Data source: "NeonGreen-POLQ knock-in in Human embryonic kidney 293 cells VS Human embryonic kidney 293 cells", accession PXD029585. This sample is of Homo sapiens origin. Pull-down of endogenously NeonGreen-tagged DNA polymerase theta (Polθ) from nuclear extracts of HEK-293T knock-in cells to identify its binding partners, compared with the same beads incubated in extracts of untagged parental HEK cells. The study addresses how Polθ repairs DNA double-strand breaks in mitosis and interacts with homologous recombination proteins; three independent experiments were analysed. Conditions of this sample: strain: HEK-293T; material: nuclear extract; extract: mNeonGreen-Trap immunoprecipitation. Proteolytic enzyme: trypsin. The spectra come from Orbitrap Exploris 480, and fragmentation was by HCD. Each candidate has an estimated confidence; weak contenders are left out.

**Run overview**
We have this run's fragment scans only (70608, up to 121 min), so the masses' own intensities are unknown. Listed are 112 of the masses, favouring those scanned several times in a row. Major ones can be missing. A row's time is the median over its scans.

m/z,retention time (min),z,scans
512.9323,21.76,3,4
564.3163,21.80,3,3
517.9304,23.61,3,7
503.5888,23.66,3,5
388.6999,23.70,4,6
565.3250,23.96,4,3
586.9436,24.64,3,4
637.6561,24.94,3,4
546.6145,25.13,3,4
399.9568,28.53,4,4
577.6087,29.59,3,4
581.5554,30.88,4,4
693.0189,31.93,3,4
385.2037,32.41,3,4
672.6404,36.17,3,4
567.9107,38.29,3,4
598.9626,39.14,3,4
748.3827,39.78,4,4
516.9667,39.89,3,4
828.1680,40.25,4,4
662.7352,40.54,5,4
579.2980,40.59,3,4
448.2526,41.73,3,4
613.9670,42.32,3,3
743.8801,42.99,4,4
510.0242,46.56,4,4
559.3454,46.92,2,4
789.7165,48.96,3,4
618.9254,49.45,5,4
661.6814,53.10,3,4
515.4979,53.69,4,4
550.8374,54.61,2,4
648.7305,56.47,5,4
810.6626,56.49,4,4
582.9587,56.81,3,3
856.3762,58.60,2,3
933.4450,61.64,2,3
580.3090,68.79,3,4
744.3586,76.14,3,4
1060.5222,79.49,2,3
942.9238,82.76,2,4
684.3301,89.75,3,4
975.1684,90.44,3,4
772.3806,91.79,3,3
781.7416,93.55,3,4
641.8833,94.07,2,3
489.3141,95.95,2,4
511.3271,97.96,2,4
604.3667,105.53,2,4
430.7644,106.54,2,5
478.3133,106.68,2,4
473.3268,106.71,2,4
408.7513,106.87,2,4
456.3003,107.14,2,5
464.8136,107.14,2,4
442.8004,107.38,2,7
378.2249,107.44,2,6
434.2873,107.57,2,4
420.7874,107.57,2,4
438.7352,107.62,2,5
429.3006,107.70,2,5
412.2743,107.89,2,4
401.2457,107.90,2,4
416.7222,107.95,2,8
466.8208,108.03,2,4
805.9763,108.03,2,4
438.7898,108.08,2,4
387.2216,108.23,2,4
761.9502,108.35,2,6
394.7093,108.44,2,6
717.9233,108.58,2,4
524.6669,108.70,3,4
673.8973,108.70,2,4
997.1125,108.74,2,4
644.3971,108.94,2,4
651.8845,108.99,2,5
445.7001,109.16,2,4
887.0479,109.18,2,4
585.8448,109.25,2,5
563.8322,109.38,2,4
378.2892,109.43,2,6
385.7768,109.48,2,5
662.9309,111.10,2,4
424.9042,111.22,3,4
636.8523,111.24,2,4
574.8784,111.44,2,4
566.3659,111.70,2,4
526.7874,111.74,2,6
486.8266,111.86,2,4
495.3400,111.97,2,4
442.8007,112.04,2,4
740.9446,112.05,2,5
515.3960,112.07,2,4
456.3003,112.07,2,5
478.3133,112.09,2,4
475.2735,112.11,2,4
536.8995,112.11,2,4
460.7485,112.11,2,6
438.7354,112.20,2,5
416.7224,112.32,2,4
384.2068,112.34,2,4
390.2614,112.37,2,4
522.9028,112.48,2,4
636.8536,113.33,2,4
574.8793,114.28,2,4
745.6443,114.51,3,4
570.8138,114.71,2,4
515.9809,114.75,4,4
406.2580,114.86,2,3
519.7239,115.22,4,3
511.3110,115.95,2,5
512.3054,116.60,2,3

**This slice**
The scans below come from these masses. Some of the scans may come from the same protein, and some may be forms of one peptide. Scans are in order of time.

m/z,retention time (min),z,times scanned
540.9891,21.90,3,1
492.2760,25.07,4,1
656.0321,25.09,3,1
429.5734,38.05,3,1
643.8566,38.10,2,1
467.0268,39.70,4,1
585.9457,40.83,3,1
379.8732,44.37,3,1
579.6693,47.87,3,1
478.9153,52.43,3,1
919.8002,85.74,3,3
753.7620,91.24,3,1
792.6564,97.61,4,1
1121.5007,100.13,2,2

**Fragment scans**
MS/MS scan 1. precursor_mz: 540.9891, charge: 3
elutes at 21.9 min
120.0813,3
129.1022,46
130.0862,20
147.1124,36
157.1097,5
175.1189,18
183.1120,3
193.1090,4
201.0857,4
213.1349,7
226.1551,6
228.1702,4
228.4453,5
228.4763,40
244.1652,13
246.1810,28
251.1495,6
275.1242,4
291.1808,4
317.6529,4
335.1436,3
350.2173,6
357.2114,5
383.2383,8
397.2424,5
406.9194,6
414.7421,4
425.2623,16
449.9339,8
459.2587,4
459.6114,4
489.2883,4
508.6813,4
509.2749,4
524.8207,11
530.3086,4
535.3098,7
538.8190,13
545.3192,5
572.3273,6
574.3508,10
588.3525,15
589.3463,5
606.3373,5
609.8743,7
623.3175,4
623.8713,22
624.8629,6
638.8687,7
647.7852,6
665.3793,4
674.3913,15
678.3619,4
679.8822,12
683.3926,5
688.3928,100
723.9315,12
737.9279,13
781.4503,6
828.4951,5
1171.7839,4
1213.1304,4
Peak annotations: 129.1022 y1-H2O; 130.0862 y1-NH3; 147.1124 y1; 201.0857 internal-AE; 226.1551 internal-KP; 228.1702 y2-H2O; 246.1810 y2; 357.2114 y3-H2O; 397.2424 b7++; 414.7421 y8++; 489.2883 b9++; 530.3086 b10-NH3++; 535.3098 p-NH3+++; 538.8190 b10++; 588.3525 b11++; 623.8713 b12++; 665.3793 b6; 679.8822 b13-NH3++; 688.3928 b13++; 737.9279 b14++
Candidates, best first:
- RPRPSAKPSVVAEVK (very high)

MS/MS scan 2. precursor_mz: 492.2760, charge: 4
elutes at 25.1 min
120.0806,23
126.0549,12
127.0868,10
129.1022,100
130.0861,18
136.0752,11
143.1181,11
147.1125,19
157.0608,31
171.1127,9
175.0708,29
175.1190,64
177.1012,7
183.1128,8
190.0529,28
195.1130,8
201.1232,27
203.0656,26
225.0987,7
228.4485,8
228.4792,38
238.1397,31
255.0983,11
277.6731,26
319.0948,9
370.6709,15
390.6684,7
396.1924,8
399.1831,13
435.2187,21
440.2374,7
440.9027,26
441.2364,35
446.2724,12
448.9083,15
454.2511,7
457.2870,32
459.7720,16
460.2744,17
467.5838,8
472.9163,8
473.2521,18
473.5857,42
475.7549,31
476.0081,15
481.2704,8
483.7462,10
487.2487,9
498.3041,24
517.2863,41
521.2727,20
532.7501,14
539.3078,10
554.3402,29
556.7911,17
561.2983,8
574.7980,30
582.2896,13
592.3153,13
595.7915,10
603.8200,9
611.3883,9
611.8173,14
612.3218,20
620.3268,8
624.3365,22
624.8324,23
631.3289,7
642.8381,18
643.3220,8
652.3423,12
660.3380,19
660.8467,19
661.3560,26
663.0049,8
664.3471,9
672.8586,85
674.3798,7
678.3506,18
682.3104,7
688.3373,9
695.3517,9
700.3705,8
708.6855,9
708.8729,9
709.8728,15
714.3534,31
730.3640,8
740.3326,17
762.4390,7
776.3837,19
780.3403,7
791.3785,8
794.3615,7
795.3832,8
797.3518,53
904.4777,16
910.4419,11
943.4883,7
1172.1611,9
Peak annotations: 120.0806 b2-H2O++; 175.1190 y1; 446.2724 y4; 481.2704 b4-NH3; 498.3041 b4; 521.2727 y9++; 556.7911 y10++; 592.3153 y11++; 611.3883 b5; 642.8381 y12++; 661.3560 y6; 678.3506 y13++; 776.3837 y7; 904.4777 y8
Candidates, best first:
- KQQLLATAAHKDSQSIAR (very high)

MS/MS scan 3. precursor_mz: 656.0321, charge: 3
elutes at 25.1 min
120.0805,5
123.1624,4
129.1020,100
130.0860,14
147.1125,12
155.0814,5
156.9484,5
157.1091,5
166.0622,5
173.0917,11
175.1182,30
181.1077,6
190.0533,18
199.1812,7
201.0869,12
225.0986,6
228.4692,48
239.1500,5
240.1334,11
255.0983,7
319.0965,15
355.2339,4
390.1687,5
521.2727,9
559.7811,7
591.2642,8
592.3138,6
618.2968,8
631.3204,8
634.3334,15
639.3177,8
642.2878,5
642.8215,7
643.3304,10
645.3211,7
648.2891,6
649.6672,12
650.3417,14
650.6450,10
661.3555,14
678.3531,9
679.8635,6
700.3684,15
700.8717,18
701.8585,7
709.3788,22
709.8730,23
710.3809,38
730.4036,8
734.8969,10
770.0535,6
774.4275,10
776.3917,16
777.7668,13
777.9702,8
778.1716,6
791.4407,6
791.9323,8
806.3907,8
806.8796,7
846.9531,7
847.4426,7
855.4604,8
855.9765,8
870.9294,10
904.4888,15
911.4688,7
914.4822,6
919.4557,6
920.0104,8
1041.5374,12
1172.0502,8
Same neutral mass as scan 2, at another charge and at about the same time. The peaks in common include that scan's y1, y6, y7, y8, y9++, y11++ and y13++.
Peak annotations: 120.0805 b2-H2O++; 157.1091 y1-H2O; 175.1182 y1; 239.1500 b2-H2O; 240.1334 b2-NH3; 355.2339 internal-QLL; 521.2727 y9++; 592.3138 y11++; 634.3334 y12-NH3++; 661.3555 y6; 678.3531 y13++; 734.8969 y14++; 776.3917 y7; 791.4407 y15++; 846.9531 y16-NH3++; 855.4604 y16++; 904.4888 y8; 1041.5374 y9
Candidates, best first:
- KQQLLATAAHKDSQSIAR (very high)

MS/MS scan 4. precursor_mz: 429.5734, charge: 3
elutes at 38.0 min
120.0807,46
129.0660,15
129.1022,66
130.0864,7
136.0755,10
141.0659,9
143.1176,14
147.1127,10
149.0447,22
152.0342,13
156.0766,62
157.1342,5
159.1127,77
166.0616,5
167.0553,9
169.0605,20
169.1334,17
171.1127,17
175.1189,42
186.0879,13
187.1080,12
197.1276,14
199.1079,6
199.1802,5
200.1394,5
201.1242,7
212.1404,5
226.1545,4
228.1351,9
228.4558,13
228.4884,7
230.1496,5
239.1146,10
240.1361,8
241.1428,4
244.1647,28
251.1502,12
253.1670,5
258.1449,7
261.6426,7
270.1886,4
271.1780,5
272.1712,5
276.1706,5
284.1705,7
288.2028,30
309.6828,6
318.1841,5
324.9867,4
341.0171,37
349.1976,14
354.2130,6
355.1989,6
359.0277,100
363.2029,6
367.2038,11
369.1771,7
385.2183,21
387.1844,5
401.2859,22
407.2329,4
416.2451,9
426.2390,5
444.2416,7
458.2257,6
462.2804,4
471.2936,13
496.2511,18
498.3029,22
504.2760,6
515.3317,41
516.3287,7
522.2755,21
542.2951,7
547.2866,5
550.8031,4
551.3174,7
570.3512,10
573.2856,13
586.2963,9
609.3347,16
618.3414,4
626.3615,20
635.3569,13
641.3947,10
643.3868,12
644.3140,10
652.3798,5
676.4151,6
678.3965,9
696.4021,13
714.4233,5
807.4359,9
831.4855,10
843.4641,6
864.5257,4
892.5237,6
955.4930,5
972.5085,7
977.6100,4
Peak annotations: 159.1127 a2; 175.1189 y1; 187.1080 b2; 271.1780 y2-NH3; 288.2028 y2; 349.1976 y6-NH3++; 369.1771 internal-KEE-H2O; 387.1844 internal-KEE; 401.2859 y3; 426.2390 b4-H2O; 444.2416 b4; 458.2257 internal-KEEA; 498.3029 y4-NH3; 515.3317 y4; 542.2951 y9-NH3++; 550.8031 y9++; 573.2856 b5; 626.3615 y5-NH3; 643.3868 y5; 644.3140 b6; 714.4233 y6; 843.4641 y7; 955.4930 y8-NH3; 972.5085 y8
Candidates, best first:
- SVKEEAQNLIR (very high)
Further peaks fit a co-eluting peptide: GQDIRIPTPVIHTKH, 4+, precursor 428.74. Ions: 156.0766 y1; 186.0879 b2; 284.1705 y2; 385.2183 y3; 522.2755 y4; 635.3569 y5; 831.4855 y7

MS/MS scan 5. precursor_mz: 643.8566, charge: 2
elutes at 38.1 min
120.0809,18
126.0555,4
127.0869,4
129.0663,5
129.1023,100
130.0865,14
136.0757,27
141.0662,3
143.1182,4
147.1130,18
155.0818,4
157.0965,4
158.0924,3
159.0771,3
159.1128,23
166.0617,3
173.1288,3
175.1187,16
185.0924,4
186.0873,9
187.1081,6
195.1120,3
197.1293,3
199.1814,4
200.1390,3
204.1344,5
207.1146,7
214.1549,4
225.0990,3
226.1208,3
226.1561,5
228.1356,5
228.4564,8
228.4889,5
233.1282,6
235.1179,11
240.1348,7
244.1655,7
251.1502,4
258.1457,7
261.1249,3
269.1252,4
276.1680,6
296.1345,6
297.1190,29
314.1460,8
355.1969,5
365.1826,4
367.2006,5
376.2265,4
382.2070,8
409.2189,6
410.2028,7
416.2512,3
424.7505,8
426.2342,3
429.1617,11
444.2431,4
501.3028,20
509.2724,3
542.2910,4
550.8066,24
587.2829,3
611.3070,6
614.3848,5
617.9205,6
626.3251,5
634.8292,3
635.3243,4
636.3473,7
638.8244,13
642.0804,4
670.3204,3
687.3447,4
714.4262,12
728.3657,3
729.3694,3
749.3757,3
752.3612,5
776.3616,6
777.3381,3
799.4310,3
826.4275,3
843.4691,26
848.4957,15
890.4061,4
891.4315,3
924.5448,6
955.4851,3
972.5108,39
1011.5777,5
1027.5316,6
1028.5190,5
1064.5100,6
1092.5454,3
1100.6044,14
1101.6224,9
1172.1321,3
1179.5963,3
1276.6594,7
Same neutral mass as scan 4, in a different charge state and at about the same time. Shared peaks include scan 4's b2, b4, y1, y6, y7, y8 and y9++.
Peak annotations: 158.0924 y1-NH3; 159.1128 a2; 175.1187 y1; 187.1081 b2; 416.2512 a4; 426.2342 b4-H2O; 444.2431 b4; 542.2910 y9-NH3++; 550.8066 y9++; 714.4262 y6; 843.4691 y7; 955.4851 y8-NH3; 972.5108 y8; 1100.6044 y9
Candidates, best first:
- SVKEEAQNLIR (very high)
Further peaks fit a co-eluting peptide: QGQIINPSEDPHLPKEK, 3+, precursor 644.01. Ions: 147.1130 y1; 186.0873 b2; 314.1460 b3; 501.3028 y4; 614.3848 y5; 848.4957 y7; 1179.5963 y10; 1276.6594 y11

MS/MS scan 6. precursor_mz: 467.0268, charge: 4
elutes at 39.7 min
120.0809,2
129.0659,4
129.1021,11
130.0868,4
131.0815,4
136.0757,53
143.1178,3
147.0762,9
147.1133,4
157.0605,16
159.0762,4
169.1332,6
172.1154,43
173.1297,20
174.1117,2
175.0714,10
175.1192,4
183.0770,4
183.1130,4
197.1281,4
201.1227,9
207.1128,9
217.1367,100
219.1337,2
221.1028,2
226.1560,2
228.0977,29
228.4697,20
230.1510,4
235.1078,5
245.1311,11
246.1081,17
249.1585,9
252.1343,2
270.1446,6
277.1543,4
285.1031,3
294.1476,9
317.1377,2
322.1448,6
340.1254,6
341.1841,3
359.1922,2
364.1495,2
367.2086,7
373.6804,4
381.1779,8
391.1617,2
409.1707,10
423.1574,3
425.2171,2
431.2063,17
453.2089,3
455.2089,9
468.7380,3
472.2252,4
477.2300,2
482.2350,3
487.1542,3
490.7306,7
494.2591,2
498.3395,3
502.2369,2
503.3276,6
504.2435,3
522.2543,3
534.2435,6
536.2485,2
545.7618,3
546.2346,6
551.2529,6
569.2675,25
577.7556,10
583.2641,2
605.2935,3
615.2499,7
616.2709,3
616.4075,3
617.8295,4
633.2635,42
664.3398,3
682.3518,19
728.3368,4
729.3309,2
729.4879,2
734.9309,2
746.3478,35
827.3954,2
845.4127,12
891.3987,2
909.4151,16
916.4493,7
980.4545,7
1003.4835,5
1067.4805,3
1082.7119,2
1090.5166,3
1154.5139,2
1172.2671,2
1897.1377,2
Peak annotations: 129.1021 y1-H2O; 130.0868 y1-NH3; 147.1133 y1; 173.1297 a2; 183.1130 b2-H2O; 201.1227 b2; 503.3276 y4; 616.4075 y5; 729.4879 y6; 734.9309 y12++; 1082.7119 y9
Candidates, best first:
- SLPVEEQPKQIIVTRK (high)
Further peaks fit a co-eluting peptide: MLSSAYISDHM[Oxidation]K, 3+, precursor 466.88. Ions: 245.1311 b2; 294.1476 y2; 431.2063 y3; 546.2346 y4; 633.2635 y5; 746.3478 y6; 909.4151 y7; 1067.4805 y9; 1154.5139 y10

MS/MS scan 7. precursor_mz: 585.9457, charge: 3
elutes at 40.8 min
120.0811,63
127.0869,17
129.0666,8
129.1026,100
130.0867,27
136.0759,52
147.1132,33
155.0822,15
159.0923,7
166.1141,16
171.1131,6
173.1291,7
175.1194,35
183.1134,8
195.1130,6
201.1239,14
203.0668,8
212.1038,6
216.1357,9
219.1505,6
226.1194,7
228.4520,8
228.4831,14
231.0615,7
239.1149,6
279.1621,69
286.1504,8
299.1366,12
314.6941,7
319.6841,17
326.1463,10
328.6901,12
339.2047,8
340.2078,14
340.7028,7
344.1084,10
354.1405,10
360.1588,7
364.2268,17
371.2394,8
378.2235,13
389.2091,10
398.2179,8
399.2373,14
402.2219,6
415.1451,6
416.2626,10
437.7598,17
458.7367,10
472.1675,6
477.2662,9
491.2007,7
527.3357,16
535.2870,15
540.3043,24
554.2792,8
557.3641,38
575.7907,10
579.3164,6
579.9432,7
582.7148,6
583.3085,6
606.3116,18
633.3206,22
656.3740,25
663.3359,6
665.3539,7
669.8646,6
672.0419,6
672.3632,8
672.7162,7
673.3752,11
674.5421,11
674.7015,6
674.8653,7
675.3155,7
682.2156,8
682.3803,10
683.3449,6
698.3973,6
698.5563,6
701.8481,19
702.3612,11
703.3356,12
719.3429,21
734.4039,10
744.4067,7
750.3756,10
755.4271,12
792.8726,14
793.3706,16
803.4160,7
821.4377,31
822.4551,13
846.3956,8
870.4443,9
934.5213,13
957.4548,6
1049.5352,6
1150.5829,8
Peak annotations: 120.0811 imm. F; 166.1141 y2++; 175.1194 y1; 279.1621 y4++; 326.1463 a3; 354.1405 b3; 458.7367 y7++; 491.2007 b4; 579.9432 p-H2O+++; 633.3206 y10++; 701.8481 y11++
Candidates, best first:
- [Acetyl]-SSHHTTFPFDPERR (high)

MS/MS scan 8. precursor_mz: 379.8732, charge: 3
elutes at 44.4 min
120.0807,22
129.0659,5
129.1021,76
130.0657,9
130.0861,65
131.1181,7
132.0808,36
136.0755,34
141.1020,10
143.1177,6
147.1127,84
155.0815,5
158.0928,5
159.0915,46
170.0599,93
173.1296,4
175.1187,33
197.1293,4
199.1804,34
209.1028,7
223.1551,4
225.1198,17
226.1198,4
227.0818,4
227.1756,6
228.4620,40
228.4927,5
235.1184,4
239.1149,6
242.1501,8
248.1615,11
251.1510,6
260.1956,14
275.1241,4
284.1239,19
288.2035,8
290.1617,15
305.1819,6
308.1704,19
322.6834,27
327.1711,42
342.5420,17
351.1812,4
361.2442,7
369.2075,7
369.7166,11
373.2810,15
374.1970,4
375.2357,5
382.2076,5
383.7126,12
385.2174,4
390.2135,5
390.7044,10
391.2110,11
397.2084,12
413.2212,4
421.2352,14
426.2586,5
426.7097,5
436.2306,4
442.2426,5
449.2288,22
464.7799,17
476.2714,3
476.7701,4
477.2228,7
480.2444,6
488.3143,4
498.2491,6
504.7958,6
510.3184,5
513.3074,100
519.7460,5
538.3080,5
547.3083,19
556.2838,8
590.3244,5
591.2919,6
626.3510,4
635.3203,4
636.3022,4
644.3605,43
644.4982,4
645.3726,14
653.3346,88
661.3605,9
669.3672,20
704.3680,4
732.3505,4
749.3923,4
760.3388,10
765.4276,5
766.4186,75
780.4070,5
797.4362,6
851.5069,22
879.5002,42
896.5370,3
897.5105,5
Peak annotations: 129.1021 y1-H2O; 130.0861 y1-NH3; 147.1127 y1; 159.0915 imm. W; 248.1615 y2; 284.1239 internal-PGE; 308.1704 internal-GLH; 322.6834 y6++; 361.2442 y3; 374.1970 p-NH3+++; 382.2076 y7-H2O++; 391.2110 y7++; 397.2084 internal-PGEL; 476.2714 y9++; 476.7701 y9++ isotope; 547.3083 y5; 626.3510 y6-H2O; 644.3605 y6
Candidates, best first:
- WGLHPGELTK (very high)

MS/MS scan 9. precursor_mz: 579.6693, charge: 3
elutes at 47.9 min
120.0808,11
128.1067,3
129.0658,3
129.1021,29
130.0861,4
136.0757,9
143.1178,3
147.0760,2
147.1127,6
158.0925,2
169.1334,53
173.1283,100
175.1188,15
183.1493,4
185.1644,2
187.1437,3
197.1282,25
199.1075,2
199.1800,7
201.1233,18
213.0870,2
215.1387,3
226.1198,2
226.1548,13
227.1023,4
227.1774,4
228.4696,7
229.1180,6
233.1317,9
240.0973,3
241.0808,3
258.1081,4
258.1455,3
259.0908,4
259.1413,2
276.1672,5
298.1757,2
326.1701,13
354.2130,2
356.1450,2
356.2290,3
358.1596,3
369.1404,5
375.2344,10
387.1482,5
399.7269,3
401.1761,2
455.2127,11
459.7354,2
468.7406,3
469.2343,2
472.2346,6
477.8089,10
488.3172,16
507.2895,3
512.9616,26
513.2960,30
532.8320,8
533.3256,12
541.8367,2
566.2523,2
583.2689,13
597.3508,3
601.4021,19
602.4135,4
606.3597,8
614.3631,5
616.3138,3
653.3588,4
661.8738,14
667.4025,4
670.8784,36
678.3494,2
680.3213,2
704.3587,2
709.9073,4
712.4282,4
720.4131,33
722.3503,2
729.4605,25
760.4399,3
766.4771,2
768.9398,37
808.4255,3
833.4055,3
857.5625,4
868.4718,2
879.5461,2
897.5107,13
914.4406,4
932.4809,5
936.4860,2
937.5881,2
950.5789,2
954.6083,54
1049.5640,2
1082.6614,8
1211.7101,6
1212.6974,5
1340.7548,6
Against scan 6, this peptide measures about 128.09 Da lighter. Shared peaks include scan 6's b2. Moved by the same mass, divided by the ion's charge: that scan's y4 to 375.2344 (y3 here), y5 to 488.3172 (y4 here), y6 to 601.4021 (y5 here), y9 to 954.6083 (y8 here), y12++ to 670.8784 (y11++ here).
Peak annotations: 158.0925 y1-NH3; 169.1334 internal-PV-CO; 173.1283 a2; 175.1188 y1; 197.1282 internal-PV; 199.1800 internal-II-CO; 201.1233 b2; 226.1198 internal-QP; 226.1548 internal-PK; 227.1774 internal-II; 229.1180 internal-VE; 240.0973 internal-EQ-H2O; 241.0808 internal-EE-H2O; 258.1081 internal-EQ; 259.0908 internal-EE; 259.1413 y2-NH3; 276.1672 y2; 298.1757 b3; 326.1701 internal-PVE; 354.2130 internal-QPK; 356.2290 y6-H2O++; 358.1596 internal-VEE; 369.1404 internal-EEQ-H2O; 375.2344 y3; 387.1482 internal-EEQ; 455.2127 internal-PVEE; 477.8089 y8++; 488.3172 y4; 512.9616 y13+++; 513.2960 y13+++ isotope; 532.8320 y9-H2O++; 533.3256 y9-NH3++; 541.8367 y9++; 583.2689 internal-PVEEQ; 597.3508 y10-H2O++; 601.4021 y5; 606.3597 y10++; 661.8738 y11-H2O++; 670.8784 y11++; 680.3213 internal-PVEEQP; 712.4282 y6-NH3; 720.4131 y12++; 729.4605 y6; 768.9398 y13++; 857.5625 y7; 937.5881 y8-NH3; 954.6083 y8; 1082.6614 y9; 1211.7101 y10; 1340.7548 y11
Candidates, best first:
- SLPVEEQPKQIIVTR (very high)

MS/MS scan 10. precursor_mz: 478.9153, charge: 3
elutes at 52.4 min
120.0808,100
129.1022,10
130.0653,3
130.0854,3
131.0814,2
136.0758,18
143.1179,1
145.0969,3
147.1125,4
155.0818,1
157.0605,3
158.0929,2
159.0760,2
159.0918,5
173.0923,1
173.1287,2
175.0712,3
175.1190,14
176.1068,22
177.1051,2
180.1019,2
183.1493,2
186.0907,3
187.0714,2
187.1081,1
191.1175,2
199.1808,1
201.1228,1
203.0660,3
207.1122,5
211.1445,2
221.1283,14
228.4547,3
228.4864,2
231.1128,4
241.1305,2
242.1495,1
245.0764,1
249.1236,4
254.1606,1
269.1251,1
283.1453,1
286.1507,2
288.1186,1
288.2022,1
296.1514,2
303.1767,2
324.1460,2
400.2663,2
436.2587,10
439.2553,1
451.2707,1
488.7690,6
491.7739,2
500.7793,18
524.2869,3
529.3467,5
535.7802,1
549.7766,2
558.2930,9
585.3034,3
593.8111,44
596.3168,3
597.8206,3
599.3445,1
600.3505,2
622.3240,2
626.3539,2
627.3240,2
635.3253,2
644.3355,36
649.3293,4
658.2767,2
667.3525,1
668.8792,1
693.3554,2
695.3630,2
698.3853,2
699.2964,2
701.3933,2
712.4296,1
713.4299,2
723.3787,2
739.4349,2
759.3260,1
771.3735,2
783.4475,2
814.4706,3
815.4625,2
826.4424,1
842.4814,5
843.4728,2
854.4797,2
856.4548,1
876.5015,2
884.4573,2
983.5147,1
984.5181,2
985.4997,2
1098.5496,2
Peak annotations: 120.0808 imm. F; 145.0969 internal-TA-CO; 155.0818 internal-TA-H2O; 158.0929 y1-NH3; 159.0760 internal-AD-CO; 173.0923 internal-TA; 175.1190 y1; 187.0714 internal-AD; 221.1283 a2; 231.1128 b2-H2O; 242.1495 internal-IQ; 245.0764 internal-DE; 249.1236 b2; 286.1507 y2-NH3; 288.1186 internal-TAD; 303.1767 y2; 436.2587 y7++; 491.7739 y8-H2O++; 500.7793 y8++; 529.3467 y4; 549.7766 y9-NH3++; 558.2930 y9++; 585.3034 y10-NH3++; 593.8111 y10++; 635.3253 y11-H2O++; 644.3355 y11++; 783.4475 y6-NH3; 854.4797 y7-NH3; 1098.5496 y9-NH3
Candidates, best first:
- FTADEARDLIQR (very high)

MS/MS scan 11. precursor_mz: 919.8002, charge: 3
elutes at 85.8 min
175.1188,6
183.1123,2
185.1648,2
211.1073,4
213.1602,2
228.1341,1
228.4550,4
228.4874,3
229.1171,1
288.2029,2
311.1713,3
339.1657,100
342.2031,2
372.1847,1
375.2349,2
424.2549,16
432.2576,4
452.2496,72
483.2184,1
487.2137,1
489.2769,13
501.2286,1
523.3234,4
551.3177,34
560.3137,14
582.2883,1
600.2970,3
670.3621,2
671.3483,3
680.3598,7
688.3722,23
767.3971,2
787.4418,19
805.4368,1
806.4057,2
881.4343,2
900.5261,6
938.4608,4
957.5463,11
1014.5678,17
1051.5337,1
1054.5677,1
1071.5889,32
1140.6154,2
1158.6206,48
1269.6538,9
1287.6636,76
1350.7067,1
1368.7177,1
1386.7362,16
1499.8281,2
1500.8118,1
Peak annotations: -
Candidates, best first: unknown

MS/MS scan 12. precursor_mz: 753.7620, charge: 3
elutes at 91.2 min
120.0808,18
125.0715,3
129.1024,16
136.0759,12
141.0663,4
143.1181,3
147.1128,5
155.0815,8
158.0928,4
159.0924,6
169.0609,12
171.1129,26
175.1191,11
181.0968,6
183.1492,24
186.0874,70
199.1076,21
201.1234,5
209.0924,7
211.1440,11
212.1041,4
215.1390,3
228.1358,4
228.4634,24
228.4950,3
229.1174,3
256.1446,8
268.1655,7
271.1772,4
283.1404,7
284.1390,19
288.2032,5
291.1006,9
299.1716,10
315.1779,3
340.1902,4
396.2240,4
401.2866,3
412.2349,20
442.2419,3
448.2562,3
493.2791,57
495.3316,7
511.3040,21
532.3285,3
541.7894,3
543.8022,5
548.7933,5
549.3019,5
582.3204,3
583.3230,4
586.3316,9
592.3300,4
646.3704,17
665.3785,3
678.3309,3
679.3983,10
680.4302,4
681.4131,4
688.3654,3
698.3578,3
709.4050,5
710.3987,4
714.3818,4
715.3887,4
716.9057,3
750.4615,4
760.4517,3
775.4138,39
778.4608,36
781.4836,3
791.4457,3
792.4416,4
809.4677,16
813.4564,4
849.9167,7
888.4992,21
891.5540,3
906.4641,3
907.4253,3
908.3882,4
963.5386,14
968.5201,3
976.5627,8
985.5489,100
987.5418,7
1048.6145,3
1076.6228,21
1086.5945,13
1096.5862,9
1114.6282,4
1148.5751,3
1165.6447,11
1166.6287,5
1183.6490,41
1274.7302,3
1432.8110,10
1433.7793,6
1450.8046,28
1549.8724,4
Peak annotations: 143.1181 internal-GL-CO; 155.0815 internal-PG; 158.0928 a2; 159.0924 imm. W; 169.0609 b2-NH3; 171.1129 internal-GL; 175.1191 y1; 181.0968 internal-PT-H2O; 183.1492 internal-IP-CO; 186.0874 b2; 199.1076 internal-PT; 211.1440 internal-IP; 228.1358 internal-NI; 256.1446 internal-PW-CO; 268.1655 internal-PGL; 271.1772 a3; 284.1390 internal-PW; 288.2032 y2; 299.1716 b3; 315.1779 y5-NH3++; 396.2240 b4; 401.2866 y3; 412.2349 internal-PWK; 493.2791 y8++; 511.3040 internal-PWKV; 532.3285 y4; 543.8022 y9++; 583.3230 y10-H2O++; 592.3300 y10++; 646.3704 y5; 665.3785 internal-PWKVPG; 698.3578 internal-PIENMI; 710.3987 b6; 716.9057 y13-H2O++; 775.4138 y6; 792.4416 b7-NH3; 809.4677 b7; 888.4992 y7; 963.5386 b9; 968.5201 y8-NH3; 985.5489 y8; 1076.6228 b10; 1086.5945 y9; 1165.6447 y10-H2O; 1166.6287 y10-NH3; 1183.6490 y10; 1274.7302 b12; 1432.8110 y13-H2O; 1433.7793 y13-NH3; 1450.8046 y13; 1549.8724 y14
Candidates, best first:
- ANIPWKVPGLPTPIENMILR (very high)

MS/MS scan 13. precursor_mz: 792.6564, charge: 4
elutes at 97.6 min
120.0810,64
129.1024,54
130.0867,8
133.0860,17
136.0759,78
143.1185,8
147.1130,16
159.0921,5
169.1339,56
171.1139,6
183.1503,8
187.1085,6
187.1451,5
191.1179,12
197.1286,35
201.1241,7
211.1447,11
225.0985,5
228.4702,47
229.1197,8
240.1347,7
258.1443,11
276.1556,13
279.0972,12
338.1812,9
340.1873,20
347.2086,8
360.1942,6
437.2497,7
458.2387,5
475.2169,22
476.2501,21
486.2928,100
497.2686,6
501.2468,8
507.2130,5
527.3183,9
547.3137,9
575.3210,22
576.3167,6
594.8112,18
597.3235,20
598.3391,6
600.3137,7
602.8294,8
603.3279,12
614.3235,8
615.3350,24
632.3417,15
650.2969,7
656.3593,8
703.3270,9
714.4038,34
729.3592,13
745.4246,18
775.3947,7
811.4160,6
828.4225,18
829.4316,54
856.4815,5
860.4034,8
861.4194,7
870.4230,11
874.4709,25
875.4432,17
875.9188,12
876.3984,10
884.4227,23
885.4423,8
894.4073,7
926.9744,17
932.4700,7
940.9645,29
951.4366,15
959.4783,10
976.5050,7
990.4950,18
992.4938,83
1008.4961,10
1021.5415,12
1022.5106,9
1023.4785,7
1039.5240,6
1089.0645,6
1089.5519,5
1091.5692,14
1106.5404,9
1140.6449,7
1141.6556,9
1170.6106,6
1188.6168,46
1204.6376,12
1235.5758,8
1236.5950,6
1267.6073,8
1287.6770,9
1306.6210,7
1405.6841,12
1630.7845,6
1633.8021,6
Peak annotations: 120.0810 imm. F; 129.1024 y1-H2O; 130.0867 y1-NH3; 136.0759 imm. Y; 143.1185 internal-GI-CO; 147.1130 y1; 169.1339 internal-VP-CO; 171.1139 internal-GI; 183.1503 internal-PL-CO; 191.1179 a2; 197.1286 internal-VP; 201.1241 internal-EV-CO; 211.1447 internal-PL; 225.0985 internal-SH; 229.1197 internal-EV; 258.1443 y2-H2O; 276.1556 y2; 279.0972 internal-YD; 338.1812 internal-SHL; 340.1873 internal-EPL; 347.2086 b3; 360.1942 internal-PVY; 437.2497 internal-SHLV; 458.2387 b4-H2O; 475.2169 internal-PVYD; 476.2501 b4; 486.2928 y4; 501.2468 internal-LYSH; 507.2130 internal-YDVE; 575.3210 b5; 594.8112 y10++; 597.3235 y5-H2O; 615.3350 y5; 632.3417 b6; 703.3270 internal-PVYDVE; 714.4038 y6; 745.4246 b7; 811.4160 y7-H2O; 829.4316 y7; 874.4709 b8; 875.9188 b15-NH3++; 884.4227 b15++; 940.9645 b16++; 990.4950 b17++; 992.4938 y8; 1021.5415 b9; 1091.5692 y9; 1170.6106 y10-H2O; 1188.6168 y10; 1267.6073 b11; 1287.6770 y11; 1630.7845 b14
Candidates, best first:
- AFKEVGIEFMDLYSHLVPVYDVEPLEK (very high)

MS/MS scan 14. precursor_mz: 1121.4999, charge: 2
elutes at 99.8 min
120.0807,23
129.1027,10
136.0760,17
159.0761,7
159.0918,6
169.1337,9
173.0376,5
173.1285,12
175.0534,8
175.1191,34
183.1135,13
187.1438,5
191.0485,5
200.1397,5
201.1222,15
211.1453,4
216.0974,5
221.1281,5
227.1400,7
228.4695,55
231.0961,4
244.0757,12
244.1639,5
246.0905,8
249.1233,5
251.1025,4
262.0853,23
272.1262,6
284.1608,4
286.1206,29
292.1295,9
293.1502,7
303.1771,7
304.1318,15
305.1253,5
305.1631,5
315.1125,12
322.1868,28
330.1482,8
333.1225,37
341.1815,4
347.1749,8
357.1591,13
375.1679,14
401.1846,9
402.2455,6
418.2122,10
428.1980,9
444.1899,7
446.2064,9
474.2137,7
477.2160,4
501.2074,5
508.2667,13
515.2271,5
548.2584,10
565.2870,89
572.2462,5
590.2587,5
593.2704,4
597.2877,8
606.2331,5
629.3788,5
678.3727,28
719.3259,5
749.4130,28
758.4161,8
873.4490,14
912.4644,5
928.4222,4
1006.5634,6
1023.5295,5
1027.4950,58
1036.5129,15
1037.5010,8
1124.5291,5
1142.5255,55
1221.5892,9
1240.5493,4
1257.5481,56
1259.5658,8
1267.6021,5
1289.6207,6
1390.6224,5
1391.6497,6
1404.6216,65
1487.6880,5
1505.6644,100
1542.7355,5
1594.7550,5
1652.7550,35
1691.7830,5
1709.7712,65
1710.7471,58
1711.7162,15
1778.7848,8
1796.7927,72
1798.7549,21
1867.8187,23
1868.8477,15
Peak annotations: -
Candidates, best first: no reliable match

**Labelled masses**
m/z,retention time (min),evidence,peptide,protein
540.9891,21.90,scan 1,RPRPSAKPSVVAEVK,RECQL5
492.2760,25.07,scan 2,KQQLLATAAHKDSQSIAR,RECQL5
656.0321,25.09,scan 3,KQQLLATAAHKDSQSIAR,RECQL5
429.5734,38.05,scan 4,SVKEEAQNLIR,RECQL5
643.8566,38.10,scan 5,SVKEEAQNLIR,RECQL5
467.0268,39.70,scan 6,SLPVEEQPKQIIVTRK,PRPF8
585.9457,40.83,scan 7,[Acetyl]-SSHHTTFPFDPERR,RECQL5
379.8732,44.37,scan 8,WGLHPGELTK,RAI1
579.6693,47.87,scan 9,SLPVEEQPKQIIVTR,PRPF8
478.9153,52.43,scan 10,FTADEARDLIQR,PRPF8
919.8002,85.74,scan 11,unassigned,-
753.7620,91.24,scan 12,ANIPWKVPGLPTPIENMILR,PRPF8
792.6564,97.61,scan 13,AFKEVGIEFMDLYSHLVPVYDVEPLEK,PRPF8
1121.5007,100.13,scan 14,unassigned,-

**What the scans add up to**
- Scans 1, 2, 3, 4, 5 and 7: 4 peptides of ATP-dependent DNA helicase Q5 (RECQL5, O94762). These scans cover residues 2-15, 749-766, 870-884 and 958-968 of its 991 residues.
- Scans 6, 9, 10, 12 and 13: 5 peptides of Pre-mRNA-processing-splicing factor 8 (PRPF8, Q6P2Q9). These scans cover residues 722-741, 890-916, 1101-1112 and 1851-1866 of its 2335 residues.